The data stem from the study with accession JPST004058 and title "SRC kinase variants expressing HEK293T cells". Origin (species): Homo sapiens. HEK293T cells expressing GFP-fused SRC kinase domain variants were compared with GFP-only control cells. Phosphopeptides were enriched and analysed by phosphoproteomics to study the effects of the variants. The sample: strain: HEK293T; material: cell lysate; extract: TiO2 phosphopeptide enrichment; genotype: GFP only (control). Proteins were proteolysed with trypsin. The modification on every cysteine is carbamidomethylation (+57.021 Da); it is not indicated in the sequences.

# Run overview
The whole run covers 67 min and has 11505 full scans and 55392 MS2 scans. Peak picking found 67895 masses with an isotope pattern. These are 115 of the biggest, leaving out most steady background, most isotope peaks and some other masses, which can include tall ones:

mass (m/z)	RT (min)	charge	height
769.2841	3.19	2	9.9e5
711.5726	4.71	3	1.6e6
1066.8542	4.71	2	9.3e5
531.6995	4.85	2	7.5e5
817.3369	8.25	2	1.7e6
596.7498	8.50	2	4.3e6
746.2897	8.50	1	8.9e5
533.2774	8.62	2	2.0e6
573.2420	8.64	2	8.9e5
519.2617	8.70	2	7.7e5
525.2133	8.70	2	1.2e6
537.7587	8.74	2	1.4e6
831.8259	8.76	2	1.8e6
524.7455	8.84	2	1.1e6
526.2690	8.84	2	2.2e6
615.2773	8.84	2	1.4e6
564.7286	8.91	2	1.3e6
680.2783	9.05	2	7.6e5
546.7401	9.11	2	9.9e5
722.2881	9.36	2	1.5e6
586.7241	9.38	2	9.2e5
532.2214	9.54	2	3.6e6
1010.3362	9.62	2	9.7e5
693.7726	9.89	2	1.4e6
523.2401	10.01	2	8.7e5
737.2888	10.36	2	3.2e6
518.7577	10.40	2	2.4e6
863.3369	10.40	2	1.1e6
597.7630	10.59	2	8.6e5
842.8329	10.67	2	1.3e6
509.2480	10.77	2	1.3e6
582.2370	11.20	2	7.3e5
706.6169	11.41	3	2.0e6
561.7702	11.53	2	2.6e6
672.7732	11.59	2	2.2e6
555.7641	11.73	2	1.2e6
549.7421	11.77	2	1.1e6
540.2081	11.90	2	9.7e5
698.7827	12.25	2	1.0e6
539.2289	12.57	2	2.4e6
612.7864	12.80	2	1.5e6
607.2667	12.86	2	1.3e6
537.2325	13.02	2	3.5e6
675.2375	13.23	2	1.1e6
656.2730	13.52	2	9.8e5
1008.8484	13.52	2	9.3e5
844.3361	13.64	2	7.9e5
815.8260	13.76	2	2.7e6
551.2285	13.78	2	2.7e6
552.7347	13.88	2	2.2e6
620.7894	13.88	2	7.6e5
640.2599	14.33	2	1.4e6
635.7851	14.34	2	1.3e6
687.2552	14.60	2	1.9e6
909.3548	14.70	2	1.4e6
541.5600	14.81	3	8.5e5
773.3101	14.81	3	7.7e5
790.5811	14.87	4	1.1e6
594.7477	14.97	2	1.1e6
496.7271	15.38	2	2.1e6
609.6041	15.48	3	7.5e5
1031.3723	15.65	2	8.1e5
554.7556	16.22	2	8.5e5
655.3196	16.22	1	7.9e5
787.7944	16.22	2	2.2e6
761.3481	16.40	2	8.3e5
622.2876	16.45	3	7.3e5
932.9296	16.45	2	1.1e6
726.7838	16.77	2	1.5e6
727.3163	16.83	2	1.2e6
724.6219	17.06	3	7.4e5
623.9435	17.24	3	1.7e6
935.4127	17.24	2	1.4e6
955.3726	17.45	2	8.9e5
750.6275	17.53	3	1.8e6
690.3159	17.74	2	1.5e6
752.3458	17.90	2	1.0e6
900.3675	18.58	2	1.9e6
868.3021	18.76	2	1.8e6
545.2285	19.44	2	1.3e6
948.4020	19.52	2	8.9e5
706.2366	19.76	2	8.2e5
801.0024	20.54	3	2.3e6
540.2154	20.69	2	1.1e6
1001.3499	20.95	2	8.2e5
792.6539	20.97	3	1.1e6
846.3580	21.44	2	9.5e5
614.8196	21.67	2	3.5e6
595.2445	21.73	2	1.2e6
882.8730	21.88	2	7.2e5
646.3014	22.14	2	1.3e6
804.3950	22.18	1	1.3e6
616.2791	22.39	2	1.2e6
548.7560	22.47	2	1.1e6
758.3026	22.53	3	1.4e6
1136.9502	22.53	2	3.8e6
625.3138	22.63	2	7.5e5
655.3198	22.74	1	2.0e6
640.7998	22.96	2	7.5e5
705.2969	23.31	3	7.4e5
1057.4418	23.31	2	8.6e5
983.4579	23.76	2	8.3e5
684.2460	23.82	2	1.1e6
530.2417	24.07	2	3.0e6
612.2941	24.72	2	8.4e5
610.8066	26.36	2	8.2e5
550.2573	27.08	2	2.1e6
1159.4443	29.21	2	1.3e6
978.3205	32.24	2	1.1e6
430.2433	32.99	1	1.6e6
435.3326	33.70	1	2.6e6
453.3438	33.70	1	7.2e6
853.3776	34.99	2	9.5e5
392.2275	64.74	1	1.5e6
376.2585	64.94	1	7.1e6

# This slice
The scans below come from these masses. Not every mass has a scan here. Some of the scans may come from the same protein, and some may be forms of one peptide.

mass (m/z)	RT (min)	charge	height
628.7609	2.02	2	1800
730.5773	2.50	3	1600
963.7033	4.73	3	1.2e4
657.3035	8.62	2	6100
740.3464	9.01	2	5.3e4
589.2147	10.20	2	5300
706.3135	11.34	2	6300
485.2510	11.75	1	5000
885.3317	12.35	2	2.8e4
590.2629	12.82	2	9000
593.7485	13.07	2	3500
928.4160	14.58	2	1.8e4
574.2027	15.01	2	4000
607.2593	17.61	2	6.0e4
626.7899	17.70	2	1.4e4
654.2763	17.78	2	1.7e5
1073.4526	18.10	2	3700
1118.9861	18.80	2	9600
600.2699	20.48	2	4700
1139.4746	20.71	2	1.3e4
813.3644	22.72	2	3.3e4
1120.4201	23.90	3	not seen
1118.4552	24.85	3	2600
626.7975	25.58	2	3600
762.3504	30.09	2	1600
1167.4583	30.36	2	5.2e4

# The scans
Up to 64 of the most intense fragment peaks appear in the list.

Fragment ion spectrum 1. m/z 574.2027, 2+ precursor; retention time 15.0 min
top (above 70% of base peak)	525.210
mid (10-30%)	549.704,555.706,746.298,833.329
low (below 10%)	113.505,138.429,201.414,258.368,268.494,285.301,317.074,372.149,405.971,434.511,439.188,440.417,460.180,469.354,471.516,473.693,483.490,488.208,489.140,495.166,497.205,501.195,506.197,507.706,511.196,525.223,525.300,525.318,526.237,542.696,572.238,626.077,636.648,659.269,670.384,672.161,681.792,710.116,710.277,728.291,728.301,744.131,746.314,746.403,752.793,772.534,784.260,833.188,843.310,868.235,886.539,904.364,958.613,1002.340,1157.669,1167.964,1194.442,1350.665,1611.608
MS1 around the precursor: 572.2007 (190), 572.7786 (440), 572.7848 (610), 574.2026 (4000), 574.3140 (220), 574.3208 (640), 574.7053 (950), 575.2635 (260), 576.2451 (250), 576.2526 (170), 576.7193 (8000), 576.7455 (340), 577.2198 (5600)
Proposed sequence: S(ph)FSSSAEEHS (high)
Source protein: Small glutamine-rich tetratricopeptide repeat-containing protein beta (SGTB, Q96EQ0)
Fragment ions: 372.15 = y3; 489.14 = b4; 501.20 = y4; 525.21 = precursor-H3PO4^2; 572.24 = y5; 659.27 = y6; 728.29 = y7-H2O; 746.30 = y7; 833.33 = y8

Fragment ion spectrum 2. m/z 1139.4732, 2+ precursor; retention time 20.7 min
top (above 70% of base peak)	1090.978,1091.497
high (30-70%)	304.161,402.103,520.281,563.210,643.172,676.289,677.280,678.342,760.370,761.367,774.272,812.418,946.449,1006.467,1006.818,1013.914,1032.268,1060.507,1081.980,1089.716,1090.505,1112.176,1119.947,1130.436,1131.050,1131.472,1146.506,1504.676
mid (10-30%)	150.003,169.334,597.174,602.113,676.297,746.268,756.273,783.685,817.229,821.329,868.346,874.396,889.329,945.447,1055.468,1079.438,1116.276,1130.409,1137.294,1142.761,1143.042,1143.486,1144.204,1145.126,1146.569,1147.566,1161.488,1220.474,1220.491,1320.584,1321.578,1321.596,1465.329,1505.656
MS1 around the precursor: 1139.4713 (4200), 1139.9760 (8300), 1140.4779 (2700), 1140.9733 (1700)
Proposed sequence: AYS(ph)GSDLPSSSSGGANGTAGGGGGAR (medium); or AYSGS(ph)DLPSSSSGGANGTAGGGGGAR (very low); or AY(ph)SGSDLPSSSSGGANGTAGGGGGAR (very low)
Source protein: E3 ubiquitin-protein ligase ZNRF2 (ZNRF2, Q8NHG8)
Fragment ions for the first candidate: 402.10 = b3; 563.21 = b6-H3PO4; 643.17 = b6-H2O; 676.30 = b7-H3PO4; 746.27 = a7; 756.27 = b7-H2O; 760.37 = y10; 774.27 = b7; 874.40 = y11; 945.45 = y12; 1013.91 = y24-NH3^2; 1090.51 = precursor-H3PO4^2; 1146.51 = y15; 1320.58 = y17; 1321.60 = y17 isotope; 1504.68 = y19

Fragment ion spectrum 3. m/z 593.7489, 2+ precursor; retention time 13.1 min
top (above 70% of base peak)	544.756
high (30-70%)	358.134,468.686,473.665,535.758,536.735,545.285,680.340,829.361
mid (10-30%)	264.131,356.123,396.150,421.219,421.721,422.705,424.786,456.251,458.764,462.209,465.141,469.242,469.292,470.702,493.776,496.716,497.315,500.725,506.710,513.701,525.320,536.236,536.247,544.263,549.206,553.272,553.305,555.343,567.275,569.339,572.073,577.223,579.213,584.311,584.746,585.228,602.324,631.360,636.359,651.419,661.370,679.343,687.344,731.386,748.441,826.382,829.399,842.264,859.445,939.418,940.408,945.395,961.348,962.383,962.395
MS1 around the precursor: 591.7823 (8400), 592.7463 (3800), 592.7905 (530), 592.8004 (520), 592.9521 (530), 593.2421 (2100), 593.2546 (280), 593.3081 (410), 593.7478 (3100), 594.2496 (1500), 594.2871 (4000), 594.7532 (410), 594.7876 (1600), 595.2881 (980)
Proposed sequence: DNQFDS(ph)PKR (high)
Source protein: Insulin receptor substrate 4 (IRS4, O14654)
Fragment ions: 358.13 = b3; 469.29 = y4-H3PO4; 470.70 = y7-NH3^2; 536.24 = y8^2; 544.76 = precursor-H3PO4^2; 567.28 = y4; 584.31 = y5-H3PO4; 584.75 = precursor-H2O^2; 585.23 = precursor-NH3^2; 731.39 = y6-H3PO4; 829.36 = y6; 859.45 = y7-H3PO4; 939.42 = y7-H2O; 940.41 = y7-NH3

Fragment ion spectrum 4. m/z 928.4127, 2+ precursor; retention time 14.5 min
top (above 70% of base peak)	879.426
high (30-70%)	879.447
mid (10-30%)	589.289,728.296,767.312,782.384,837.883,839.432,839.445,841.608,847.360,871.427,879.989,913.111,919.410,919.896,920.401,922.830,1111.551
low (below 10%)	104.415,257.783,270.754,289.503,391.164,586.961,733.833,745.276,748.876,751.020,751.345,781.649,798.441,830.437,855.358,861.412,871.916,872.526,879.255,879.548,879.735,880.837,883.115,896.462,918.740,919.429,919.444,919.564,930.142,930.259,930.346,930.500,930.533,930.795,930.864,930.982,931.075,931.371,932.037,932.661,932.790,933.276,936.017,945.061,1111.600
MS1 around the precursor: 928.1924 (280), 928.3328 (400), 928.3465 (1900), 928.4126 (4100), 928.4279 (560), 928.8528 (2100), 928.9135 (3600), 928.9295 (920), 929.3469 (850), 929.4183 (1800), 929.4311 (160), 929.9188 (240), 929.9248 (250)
Proposed sequence: no confident match

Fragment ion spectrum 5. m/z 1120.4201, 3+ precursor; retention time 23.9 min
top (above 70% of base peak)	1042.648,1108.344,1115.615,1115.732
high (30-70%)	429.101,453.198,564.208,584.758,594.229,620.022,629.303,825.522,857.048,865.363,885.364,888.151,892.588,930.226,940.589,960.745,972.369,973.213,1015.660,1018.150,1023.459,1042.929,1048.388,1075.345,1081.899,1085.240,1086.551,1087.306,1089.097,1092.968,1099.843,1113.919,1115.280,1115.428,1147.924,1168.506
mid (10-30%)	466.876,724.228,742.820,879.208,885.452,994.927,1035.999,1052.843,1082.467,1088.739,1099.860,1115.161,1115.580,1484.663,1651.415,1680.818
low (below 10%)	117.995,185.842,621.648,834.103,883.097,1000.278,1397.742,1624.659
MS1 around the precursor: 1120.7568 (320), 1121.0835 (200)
Proposed sequence: S(ph)SSGNENDEQDSDNANMSTQSPVSSEEYDR (very low); or SSS(ph)GNENDEQDSDNANMSTQSPVSSEEYDR (very low); or SS(ph)SGNENDEQDSDNANMSTQSPVSSEEYDR (very low)
Source protein: Leucine-rich repeat and calponin homology domain-containing protein 2 (LRCH2, Q5VUJ6), if the peptide is right
Fragment ions for the first candidate: 584.76 = y10^2; 742.82 = y13^2; 865.36 = y15^2; 885.36 = y7; 1000.28 = b9; 1168.51 = y10; 1484.66 = y13

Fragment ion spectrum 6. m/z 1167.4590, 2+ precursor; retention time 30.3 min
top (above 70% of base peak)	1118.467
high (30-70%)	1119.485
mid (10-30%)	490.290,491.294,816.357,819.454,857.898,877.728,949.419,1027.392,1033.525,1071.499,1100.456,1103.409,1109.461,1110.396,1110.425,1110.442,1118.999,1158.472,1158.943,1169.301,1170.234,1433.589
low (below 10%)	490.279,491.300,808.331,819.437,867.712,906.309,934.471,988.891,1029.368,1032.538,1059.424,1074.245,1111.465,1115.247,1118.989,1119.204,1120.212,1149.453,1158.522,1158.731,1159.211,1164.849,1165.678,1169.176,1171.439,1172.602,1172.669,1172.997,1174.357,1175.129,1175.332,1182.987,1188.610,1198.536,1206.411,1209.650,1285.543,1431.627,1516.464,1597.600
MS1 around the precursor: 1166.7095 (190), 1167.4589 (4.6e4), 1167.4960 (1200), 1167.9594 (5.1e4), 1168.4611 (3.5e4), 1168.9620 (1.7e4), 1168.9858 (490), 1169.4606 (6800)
Proposed sequence: DTY(ph)SDRSGSSS(ph)PDSEITELK (very low); or DTY(ph)SDRSGSS(ph)SPDSEITELK (very low); or DTYSDRSGSS(ph)S(ph)PDSEITELK (very low); or DTYSDRSGS(ph)SS(ph)PDSEITELK (very low)
Source protein: CTP synthase 1 (CTPS1, P17812), if the peptide is right
Fragment ions for the first candidate: 490.29 = y4; 819.44 = y7; 934.47 = y8; 988.89 = b18-H3PO4^2; 1029.37 = b18-NH3^2; 1059.42 = y18^2; 1118.47 = precursor-H3PO4^2; 1158.47 = precursor-H2O^2; 1158.94 = precursor-NH3^2; 1198.54 = y10; 1285.54 = y11

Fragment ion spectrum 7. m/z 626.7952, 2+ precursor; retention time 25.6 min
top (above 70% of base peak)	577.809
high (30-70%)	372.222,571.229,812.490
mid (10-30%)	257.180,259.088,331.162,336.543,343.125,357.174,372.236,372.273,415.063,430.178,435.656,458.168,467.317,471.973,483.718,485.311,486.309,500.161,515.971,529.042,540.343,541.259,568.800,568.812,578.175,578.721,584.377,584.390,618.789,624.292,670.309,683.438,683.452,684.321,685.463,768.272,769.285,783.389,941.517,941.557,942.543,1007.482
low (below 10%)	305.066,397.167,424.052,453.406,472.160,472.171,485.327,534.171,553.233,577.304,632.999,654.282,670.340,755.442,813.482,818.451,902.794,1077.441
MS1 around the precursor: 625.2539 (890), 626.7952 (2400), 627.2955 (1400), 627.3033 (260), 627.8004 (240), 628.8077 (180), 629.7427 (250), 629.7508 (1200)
Proposed sequence: S(ph)SGEEVVIPQK (low); or SS(ph)GEEVVIPQK (low)
Source protein: Nucleolin (NCL, P19338)
Fragment ions for the first candidate: 343.13 = b4-H3PO4; 372.22 = y3; 472.17 = b5-H3PO4; 485.31 = y4; 571.23 = b6-H3PO4; 577.81 = precursor-H3PO4^2; 584.38 = y5; 670.31 = b7-H3PO4; 683.44 = y6; 768.27 = b7; 783.39 = b8-H3PO4; 812.49 = y7; 941.52 = y8

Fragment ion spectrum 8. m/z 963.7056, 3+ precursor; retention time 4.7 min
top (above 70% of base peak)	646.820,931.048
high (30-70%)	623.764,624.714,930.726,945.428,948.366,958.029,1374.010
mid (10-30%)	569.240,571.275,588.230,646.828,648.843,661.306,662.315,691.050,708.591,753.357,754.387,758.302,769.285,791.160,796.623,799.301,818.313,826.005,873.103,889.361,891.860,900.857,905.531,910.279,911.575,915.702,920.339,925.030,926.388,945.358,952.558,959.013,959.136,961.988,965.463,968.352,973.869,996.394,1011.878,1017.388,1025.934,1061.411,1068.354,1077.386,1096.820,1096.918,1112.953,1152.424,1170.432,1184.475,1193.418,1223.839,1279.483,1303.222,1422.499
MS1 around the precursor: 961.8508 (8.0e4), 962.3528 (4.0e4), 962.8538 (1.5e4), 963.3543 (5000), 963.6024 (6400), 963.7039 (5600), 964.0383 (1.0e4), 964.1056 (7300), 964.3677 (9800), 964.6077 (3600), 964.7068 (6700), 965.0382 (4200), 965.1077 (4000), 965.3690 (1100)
Proposed sequence: GSGGGQGSNGQGSSSHSSGGNQCS(ph)GEGQGSR (low); or GSGGGQGSNGQGSSSHSSGGNQCSGEGQGS(ph)R (very low)
Source protein: Insulin receptor substrate 4 (IRS4, O14654), if the peptide is right
Fragment ions for the first candidate: 588.23 = b8; 926.39 = b12-H2O; 931.05 = precursor-H3PO4^3; 958.03 = precursor-NH3^3; 1193.42 = b26^2

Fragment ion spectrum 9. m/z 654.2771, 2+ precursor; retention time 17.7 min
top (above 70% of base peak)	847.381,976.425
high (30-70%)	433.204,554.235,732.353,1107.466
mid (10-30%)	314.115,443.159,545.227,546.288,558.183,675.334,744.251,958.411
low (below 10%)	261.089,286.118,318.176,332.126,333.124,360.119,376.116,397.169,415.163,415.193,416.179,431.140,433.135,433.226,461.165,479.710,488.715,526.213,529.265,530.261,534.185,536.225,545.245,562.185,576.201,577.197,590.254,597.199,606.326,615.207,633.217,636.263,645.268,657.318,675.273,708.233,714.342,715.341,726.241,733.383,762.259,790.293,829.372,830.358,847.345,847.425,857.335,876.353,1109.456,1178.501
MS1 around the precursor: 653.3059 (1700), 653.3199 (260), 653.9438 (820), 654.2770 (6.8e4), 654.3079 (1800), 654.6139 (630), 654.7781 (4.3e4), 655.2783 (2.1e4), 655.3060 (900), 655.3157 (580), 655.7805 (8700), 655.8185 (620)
Proposed sequence: EAMEDGEIDGNK (high)
Source protein: Nucleolin (NCL, P19338)
Fragment ions: 261.09 = ME internal; 314.12 = b3-H2O; 318.18 = y3; 332.13 = b3; 376.12 = MED internal; 415.19 = y4-H2O; 416.18 = y4-NH3; 431.14 = EDGE internal; 433.20 = y4; 443.16 = b4-H2O; 461.17 = b4; 479.71 = y9-H2O^2; 488.72 = y9^2; 529.27 = y5-NH3; 545.23 = y10-H2O^2; 546.29 = y5; 554.24 = y10^2; 558.18 = b5-H2O; 576.20 = b5; 615.21 = b6-H2O; 633.22 = b6; 645.27 = precursor-H2O^2; 657.32 = y6-H2O; 675.33 = y6; 714.34 = y7-H2O; 732.35 = y7; 744.25 = b7-H2O; 762.26 = b7; 829.37 = y8-H2O; 830.36 = y8-NH3; 847.38 = y8; 857.34 = b8-H2O; 958.41 = y9-H2O; 976.43 = y9; 1107.47 = y10; 1178.50 = y11

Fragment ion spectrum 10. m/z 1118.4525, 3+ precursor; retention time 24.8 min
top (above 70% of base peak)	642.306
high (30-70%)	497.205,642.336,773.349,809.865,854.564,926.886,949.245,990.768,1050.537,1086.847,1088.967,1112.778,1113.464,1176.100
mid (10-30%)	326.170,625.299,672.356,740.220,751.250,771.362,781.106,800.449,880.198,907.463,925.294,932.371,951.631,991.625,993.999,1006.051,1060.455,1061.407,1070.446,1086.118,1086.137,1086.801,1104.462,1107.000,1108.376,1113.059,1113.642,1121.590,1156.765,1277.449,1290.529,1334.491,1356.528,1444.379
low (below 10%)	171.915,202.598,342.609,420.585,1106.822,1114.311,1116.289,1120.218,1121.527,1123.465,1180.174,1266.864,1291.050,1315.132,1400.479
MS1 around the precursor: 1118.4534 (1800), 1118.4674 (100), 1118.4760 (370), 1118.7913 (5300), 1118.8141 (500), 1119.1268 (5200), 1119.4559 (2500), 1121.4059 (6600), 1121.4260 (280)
Proposed sequence: ITETGAVKPTGECSGEQS(ph)PDTNY(ph)EPPGEDK (very low); or ITETGAVKPTGECS(ph)GEQS(ph)PDTNYEPPGEDK (very low); or ITETGAVKPTGECSGEQS(ph)PDT(ph)NYEPPGEDK (very low); or ITETGAVKPT(ph)GECSGEQS(ph)PDTNYEPPGEDK (very low)
Source protein: Centromere protein F (CENPF, P49454), if the peptide is right
Fragment ions for the first candidate: 326.17 = b3-H2O; 642.31 = y6; 672.36 = b7; 800.45 = b8; 1104.46 = b21-H2O^2; 1112.78 = precursor-NH3^3; 1113.46 = b21^2; 1277.45 = y22^2; 1356.53 = b24^2

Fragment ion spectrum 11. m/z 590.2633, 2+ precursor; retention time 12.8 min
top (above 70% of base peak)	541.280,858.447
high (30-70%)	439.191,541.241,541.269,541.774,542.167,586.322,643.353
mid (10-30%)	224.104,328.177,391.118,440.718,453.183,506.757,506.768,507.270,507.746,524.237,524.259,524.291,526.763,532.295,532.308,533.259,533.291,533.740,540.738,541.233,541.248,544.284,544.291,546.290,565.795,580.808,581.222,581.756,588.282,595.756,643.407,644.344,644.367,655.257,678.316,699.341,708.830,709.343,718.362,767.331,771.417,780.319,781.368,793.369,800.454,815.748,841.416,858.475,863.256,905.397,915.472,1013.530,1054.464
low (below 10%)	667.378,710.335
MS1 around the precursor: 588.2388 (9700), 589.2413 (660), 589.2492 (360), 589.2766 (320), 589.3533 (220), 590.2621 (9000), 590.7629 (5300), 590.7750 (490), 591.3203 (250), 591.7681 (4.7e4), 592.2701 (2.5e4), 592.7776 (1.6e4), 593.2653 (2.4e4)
Proposed sequence: S(ph)PGSQVASNPR (high)
Source protein: 5'-3' exoribonuclease 2 (XRN2, Q9H0D6)
Fragment ions: 224.10 = b3-H3PO4; 439.19 = b5-H3PO4; 506.77 = y10^2; 507.27 = y10^2 isotope; 541.27 = precursor-H3PO4^2; 541.77 = precursor-H3PO4^2 isotope; 544.28 = y5; 581.76 = precursor-NH3^2; 643.35 = y6; 771.42 = y7; 841.42 = y8-NH3; 858.45 = y8; 915.47 = y9

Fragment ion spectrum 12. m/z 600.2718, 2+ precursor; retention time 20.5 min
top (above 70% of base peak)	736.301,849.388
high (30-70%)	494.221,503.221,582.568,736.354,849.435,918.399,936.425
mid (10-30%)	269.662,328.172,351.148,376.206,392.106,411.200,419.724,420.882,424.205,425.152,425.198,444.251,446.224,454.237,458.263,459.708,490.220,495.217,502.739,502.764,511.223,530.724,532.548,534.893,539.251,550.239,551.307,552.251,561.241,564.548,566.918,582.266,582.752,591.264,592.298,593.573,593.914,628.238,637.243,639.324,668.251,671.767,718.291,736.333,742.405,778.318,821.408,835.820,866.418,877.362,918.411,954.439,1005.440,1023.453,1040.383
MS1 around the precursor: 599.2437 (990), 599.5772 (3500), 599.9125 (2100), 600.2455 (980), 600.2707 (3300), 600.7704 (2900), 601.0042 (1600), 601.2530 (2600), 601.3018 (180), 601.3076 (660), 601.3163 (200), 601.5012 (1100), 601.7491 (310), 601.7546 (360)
Proposed sequence: TRS(ph)PDVISSAS (fairly high)
Source protein: Enhancer of mRNA-decapping protein 4 (EDC4, Q6P2E9)
Fragment ions: 351.15 = y4; 376.21 = b7-H3PO4^2; 419.72 = b8-H3PO4^2; 425.15 = b3; 425.20 = b7^2; 446.22 = y5-H2O; 459.71 = b8-H2O^2; 503.22 = b9-H2O^2; 539.25 = b5-H3PO4; 591.26 = precursor-H2O^2; 637.24 = b5; 718.29 = b6-H2O; 736.30 = b6; 849.39 = b7; 918.41 = b8-H2O; 936.43 = b8; 1005.44 = b9-H2O; 1023.45 = b9

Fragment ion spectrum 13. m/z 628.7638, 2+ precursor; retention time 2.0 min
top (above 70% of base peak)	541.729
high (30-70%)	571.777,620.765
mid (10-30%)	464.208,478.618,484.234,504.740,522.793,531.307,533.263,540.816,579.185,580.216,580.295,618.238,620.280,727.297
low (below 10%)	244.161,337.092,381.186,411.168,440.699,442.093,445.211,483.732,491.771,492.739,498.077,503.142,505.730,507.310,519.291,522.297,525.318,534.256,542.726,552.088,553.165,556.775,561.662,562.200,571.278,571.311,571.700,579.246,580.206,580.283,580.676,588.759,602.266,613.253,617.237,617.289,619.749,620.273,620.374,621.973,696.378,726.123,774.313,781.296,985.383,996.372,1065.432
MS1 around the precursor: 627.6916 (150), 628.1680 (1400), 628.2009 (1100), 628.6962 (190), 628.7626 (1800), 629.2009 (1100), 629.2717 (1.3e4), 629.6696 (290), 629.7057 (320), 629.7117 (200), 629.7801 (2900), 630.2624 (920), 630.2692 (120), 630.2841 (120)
Proposed sequence: SSPSGNTQSS(ph)PK (medium); or SSPSGNTQS(ph)SPK (very low)
Source protein: B-cell CLL/lymphoma 9 protein (BCL9, O00512)
Fragment ions for the first candidate: 411.17 = y3; 492.74 = y10-H3PO4^2; 541.73 = y10^2; 613.25 = b7-H2O; 619.75 = precursor-H2O^2; 727.30 = y6; 985.38 = y9; 1065.43 = y10-NH3

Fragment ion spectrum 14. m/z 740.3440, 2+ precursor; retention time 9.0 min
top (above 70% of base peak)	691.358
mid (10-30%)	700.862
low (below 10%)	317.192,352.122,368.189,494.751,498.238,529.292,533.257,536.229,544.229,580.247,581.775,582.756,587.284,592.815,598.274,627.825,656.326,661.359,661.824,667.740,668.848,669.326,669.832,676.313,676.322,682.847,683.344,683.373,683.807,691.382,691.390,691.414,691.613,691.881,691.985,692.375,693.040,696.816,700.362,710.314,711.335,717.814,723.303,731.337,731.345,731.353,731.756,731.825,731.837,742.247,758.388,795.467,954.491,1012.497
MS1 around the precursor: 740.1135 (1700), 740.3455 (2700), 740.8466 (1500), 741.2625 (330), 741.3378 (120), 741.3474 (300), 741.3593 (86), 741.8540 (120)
Proposed sequence: no peptide assigned

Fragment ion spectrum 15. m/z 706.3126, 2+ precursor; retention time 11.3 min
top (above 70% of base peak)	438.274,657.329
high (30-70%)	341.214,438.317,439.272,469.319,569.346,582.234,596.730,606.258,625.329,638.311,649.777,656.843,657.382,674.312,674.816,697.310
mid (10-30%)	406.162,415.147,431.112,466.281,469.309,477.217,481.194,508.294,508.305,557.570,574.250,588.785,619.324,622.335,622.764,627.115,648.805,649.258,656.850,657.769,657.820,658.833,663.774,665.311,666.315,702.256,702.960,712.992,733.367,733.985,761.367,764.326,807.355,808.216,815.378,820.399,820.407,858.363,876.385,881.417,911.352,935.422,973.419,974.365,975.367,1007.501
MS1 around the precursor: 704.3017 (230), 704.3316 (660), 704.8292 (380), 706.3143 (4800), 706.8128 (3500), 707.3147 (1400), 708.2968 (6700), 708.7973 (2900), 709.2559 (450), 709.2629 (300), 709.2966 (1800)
Proposed sequence: LSM(ox)EDSKS(ph)PPPK (fairly high)
Source protein: Regulation of nuclear pre-mRNA domain-containing protein 1B (RPRD1B, Q9NQG5)
Fragment ions: 341.21 = y3; 438.27 = y4; 606.26 = y10^2; 649.78 = y11^2; 657.33 = precursor-H3PO4^2; 674.31 = precursor-CH4SO^2; 674.82 = precursor-CH4SO^2 isotope; 697.31 = precursor-H2O^2; 733.37 = y6; 807.36 = b7; 820.40 = y7; 876.39 = b8-H3PO4; 935.42 = y8; 973.42 = b9-H3PO4; 974.37 = b8; 975.37 = b8 isotope

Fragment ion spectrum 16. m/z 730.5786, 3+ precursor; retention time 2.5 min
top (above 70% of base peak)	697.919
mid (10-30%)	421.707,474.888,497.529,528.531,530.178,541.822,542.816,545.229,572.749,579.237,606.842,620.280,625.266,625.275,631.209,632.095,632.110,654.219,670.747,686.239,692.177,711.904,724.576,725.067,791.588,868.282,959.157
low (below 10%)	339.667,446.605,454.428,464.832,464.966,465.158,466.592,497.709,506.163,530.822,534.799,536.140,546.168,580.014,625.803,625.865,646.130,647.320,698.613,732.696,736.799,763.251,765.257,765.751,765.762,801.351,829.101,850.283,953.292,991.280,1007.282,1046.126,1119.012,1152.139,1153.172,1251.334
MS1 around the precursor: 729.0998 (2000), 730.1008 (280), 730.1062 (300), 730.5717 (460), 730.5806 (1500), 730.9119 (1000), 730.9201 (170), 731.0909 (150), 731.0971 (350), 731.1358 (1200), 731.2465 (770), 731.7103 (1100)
Proposed sequence: unassigned

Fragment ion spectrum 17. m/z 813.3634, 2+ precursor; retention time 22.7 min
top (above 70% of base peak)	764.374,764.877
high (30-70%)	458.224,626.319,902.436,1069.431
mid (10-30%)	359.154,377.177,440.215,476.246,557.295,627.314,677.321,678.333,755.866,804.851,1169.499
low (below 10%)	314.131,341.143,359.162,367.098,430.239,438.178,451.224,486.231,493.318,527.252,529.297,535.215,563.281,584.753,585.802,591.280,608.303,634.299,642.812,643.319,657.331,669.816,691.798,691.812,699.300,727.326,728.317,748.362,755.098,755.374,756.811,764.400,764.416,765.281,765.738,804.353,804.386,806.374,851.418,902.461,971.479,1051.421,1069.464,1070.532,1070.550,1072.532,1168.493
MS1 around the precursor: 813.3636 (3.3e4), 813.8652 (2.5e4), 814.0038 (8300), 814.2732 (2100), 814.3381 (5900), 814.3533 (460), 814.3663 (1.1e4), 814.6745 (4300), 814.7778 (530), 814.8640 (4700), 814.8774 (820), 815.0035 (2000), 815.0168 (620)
Proposed sequence: TAADVVS(ph)PGANSVDSR (high)
Source protein: OTU domain-containing protein 4 (OTUD4, Q01804)
Fragment ions: 341.14 = b4-H2O; 359.15 = b4; 359.16 = y3-H2O; 377.18 = y3; 440.22 = b5-H2O; 458.22 = b5; 476.25 = y4; 486.23 = y10-H3PO4^2; 529.30 = a6; 535.22 = y10^2; 557.30 = b6; 563.28 = y5; 584.75 = y11^2; 626.32 = b7-H3PO4; 634.30 = y12^2; 642.81 = y13-H3PO4^2; 677.32 = y6; 678.33 = y14-H3PO4^2; 691.80 = y13^2; 727.33 = y14^2; 748.36 = y7; 764.37 = precursor-H3PO4^2; 764.88 = precursor-H3PO4^2 isotope; 804.35 = precursor-H2O^2; 804.85 = precursor-NH3^2; 851.42 = b10-H3PO4; 902.44 = y9; 1051.42 = y10-H2O; 1069.43 = y10; 1070.53 = y11-H3PO4; 1168.49 = y11; 1169.50 = y11 isotope

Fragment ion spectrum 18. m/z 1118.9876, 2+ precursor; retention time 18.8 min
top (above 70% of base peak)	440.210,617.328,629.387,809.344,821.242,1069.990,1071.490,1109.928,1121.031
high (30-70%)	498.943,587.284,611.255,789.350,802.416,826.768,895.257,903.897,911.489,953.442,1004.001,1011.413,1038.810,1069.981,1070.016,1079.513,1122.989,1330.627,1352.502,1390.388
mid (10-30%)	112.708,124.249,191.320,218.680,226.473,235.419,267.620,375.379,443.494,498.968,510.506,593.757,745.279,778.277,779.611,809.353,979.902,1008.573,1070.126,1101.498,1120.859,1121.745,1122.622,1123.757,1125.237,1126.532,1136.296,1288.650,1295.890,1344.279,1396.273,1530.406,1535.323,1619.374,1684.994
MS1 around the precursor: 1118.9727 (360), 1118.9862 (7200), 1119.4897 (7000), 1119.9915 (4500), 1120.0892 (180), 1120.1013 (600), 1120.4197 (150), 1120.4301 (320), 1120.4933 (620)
Proposed sequence: TEEARPS(ph)PAPGPGTPTGT(ph)PTR (very low); or TEEARPS(ph)PAPGPGTPTGTPT(ph)R (very low); or TEEARPS(ph)PAPGPGTPT(ph)GTPTR (very low); or TEEARPSPAPGPGT(ph)PTGT(ph)PTR (very low)
Source protein: TBC1 domain family member 10B (TBC1D10B, Q4KMP7), if the peptide is right
Fragment ions for the first candidate: 587.28 = b5; 611.26 = y5; 809.35 = y7; 903.90 = y17^2; 1069.99 = precursor-H3PO4^2; 1288.65 = y14-H3PO4; 1330.63 = b14-H3PO4

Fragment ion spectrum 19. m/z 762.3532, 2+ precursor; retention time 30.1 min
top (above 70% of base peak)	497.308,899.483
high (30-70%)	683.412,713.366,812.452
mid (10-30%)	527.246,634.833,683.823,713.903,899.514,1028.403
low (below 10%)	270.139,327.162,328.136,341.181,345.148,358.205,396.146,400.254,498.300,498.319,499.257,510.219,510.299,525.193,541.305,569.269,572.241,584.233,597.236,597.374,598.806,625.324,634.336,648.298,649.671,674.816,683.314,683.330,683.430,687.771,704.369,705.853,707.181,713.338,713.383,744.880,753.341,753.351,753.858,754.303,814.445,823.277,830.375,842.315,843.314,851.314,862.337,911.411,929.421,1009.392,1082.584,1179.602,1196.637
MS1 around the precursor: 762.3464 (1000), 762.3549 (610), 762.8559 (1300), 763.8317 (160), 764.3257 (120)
Proposed sequence: SAADS(ph)ISESVPVGPK (fairly high); or S(ph)AADSISESVPVGPK (very low)
Source protein: Ubiquitin carboxyl-terminal hydrolase 5 (USP5, P45974)
Fragment ions for the first candidate: 400.25 = y4; 497.31 = y5; 527.25 = b6-H3PO4; 598.81 = y12-H3PO4^2; 634.34 = y13-H3PO4^2; 683.31 = y13^2; 683.41 = y7; 713.37 = precursor-H3PO4^2; 753.35 = precursor-H2O^2; 753.86 = precursor-H2O^2 isotope; 812.45 = y8; 823.28 = b8-H2O; 899.48 = y9; 929.42 = b10-H3PO4; 1009.39 = b10-H2O

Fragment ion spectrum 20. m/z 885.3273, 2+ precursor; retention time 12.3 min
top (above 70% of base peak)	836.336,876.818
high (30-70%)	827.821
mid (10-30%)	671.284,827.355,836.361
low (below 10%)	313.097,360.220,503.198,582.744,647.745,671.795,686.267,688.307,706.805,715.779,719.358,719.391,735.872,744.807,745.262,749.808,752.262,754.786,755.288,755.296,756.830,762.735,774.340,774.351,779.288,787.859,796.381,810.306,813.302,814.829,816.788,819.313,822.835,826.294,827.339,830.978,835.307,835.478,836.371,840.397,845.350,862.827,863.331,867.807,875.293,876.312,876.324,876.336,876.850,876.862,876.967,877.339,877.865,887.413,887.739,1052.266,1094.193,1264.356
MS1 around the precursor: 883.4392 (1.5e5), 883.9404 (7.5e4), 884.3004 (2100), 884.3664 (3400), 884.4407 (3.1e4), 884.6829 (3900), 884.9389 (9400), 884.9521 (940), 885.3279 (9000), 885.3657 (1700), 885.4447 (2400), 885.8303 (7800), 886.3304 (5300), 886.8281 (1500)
Proposed sequence: CTS(ph)PRSS(ph)DTEENVK (low); or CTS(ph)PRS(ph)SDTEENVK (very low)
Source protein: Myc proto-oncogene protein (MYC, P01106)
Fragment ions for the first candidate: 360.22 = y3; 671.28 = y11^2; 719.36 = y6; 754.79 = y12^2; 755.29 = y12^2 isotope; 762.74 = b12^2; 836.34 = precursor-H3PO4^2; 876.32 = precursor-H2O^2; 876.82 = precursor-NH3^2; 1264.36 = b10-NH3

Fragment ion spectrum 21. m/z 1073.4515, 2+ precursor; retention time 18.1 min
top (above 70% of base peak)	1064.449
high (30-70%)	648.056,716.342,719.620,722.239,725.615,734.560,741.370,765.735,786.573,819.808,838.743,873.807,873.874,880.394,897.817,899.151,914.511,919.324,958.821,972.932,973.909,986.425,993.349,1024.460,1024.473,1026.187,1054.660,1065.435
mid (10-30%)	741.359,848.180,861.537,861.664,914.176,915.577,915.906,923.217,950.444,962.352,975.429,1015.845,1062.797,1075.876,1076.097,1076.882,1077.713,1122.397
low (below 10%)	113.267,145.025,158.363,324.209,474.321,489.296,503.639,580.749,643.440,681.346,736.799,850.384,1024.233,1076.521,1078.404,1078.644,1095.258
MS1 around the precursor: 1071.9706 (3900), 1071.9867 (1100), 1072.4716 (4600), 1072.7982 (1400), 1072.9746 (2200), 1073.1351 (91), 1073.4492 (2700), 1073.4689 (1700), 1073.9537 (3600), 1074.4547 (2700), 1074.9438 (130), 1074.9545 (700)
Proposed sequence: S(ph)NPTPMEPTSPGEHQQNSK (low); or SNPTPMEPTS(ph)PGEHQQNSK (very low)
Source protein: Protein FAM193A (FAM193A, P78312), if the peptide is right
Fragment ions for the first candidate: 741.36 = y6; 1024.46 = precursor-H3PO4^2; 1024.47 = y9; 1064.45 = precursor-H2O^2; 1122.40 = b10

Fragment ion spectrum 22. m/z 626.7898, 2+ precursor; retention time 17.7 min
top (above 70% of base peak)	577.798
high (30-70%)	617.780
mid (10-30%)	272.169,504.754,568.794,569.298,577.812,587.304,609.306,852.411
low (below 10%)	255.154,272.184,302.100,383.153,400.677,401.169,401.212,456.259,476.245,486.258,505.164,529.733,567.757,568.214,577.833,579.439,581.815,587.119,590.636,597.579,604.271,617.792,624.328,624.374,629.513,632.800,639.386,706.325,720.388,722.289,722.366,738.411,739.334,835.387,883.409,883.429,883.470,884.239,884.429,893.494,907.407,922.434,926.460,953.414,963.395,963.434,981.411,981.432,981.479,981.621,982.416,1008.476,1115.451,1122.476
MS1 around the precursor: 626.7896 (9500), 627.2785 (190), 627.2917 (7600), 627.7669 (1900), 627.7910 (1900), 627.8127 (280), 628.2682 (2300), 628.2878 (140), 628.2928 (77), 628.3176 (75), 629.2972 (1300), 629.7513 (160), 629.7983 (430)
Proposed sequence: EDGVLGSRS(ph)PR (fairly high); or EDGVLGS(ph)RSPR (very low)
Source protein: Protein FAM193A (FAM193A, P78312)
Fragment ions for the first candidate: 272.17 = y2; 302.10 = b3; 383.15 = b4-H2O; 401.17 = b4; 476.25 = y8^2; 504.75 = y9^2; 577.80 = precursor-H3PO4^2; 617.78 = precursor-H2O^2; 739.33 = y6; 835.39 = y7-NH3; 852.41 = y7; 883.43 = b9-H3PO4; 953.41 = a9; 963.40 = b9-H2O; 981.41 = b9

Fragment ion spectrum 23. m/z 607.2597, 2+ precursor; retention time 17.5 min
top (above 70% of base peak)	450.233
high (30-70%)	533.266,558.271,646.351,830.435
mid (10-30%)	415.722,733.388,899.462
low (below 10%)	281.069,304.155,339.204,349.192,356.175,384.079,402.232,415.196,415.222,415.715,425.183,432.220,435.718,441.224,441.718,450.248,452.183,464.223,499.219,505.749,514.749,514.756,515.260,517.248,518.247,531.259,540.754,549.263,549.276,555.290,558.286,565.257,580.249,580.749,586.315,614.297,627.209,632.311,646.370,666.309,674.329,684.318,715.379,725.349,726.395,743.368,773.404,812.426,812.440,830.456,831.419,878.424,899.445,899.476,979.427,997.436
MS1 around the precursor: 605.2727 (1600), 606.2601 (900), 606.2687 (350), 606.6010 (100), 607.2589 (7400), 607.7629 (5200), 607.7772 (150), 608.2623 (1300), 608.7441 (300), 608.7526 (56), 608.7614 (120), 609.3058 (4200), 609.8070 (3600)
Proposed sequence: SES(ph)PSLTQER (high)
Source protein: Fanconi anemia group D2 protein (FANCD2, Q9BXW9)
Fragment ions: 384.08 = b3; 415.20 = y3-NH3; 415.72 = y7^2; 432.22 = y3; 450.23 = y8-H3PO4^2; 499.22 = y8^2; 514.76 = y9-H3PO4^2; 515.26 = y4-H2O; 533.27 = y4; 558.27 = precursor-H3PO4^2; 646.35 = y5; 684.32 = b7-H3PO4; 715.38 = y6-H2O; 733.39 = y6; 812.43 = y7-H2O; 830.44 = y7; 899.46 = y8-H3PO4; 979.43 = y8-H2O; 997.44 = y8

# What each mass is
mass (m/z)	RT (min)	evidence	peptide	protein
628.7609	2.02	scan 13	SSPSGNTQSS(ph)PK (site uncertain)	BCL9
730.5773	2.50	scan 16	not assigned	-
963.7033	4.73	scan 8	GSGGGQGSNGQGSSSHSSGGNQCS(ph)GEGQGSR (only a guess)	IRS4, if the peptide is right
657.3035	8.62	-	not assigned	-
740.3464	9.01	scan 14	not assigned	-
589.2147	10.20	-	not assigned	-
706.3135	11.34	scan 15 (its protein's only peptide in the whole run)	LSM(ox)EDSKS(ph)PPPK	RPRD1B (rests on one peptide)
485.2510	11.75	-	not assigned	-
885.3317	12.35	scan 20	CTS(ph)PRSS(ph)DTEENVK (site uncertain)	MYC
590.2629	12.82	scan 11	S(ph)PGSQVASNPR	XRN2
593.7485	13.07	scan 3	DNQFDS(ph)PKR	IRS4
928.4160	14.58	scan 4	not assigned	-
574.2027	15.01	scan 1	S(ph)FSSSAEEHS	SGTB
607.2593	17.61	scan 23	SES(ph)PSLTQER	FANCD2
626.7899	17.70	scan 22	EDGVLGSRS(ph)PR (site uncertain)	FAM193A
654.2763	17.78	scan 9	EAMEDGEIDGNK	NCL
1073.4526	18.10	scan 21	S(ph)NPTPMEPTSPGEHQQNSK (uncertain)	FAM193A, if the peptide is right
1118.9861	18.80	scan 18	TEEARPS(ph)PAPGPGTPTGT(ph)PTR (only a guess)	TBC1D10B, if the peptide is right
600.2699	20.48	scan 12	TRS(ph)PDVISSAS	EDC4
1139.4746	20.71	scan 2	AYS(ph)GSDLPSSSSGGANGTAGGGGGAR (site uncertain)	ZNRF2
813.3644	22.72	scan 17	TAADVVS(ph)PGANSVDSR	OTUD4
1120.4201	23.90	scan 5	S(ph)SSGNENDEQDSDNANMSTQSPVSSEEYDR (only a guess)	LRCH2, if the peptide is right
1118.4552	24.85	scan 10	ITETGAVKPTGECSGEQS(ph)PDTNY(ph)EPPGEDK (only a guess)	CENPF, if the peptide is right
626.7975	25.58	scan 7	S(ph)SGEEVVIPQK (site uncertain)	NCL
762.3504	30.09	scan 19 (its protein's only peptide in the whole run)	SAADS(ph)ISESVPVGPK (site uncertain)	USP5 (rests on one peptide)
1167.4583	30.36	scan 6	DTY(ph)SDRSGSSS(ph)PDSEITELK (only a guess)	CTPS1, if the peptide is right

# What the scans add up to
- Scans 7 and 9: 2 peptides of Nucleolin (NCL, P19338). These scans cover residues 41-51 and 628-639 of its 710 residues.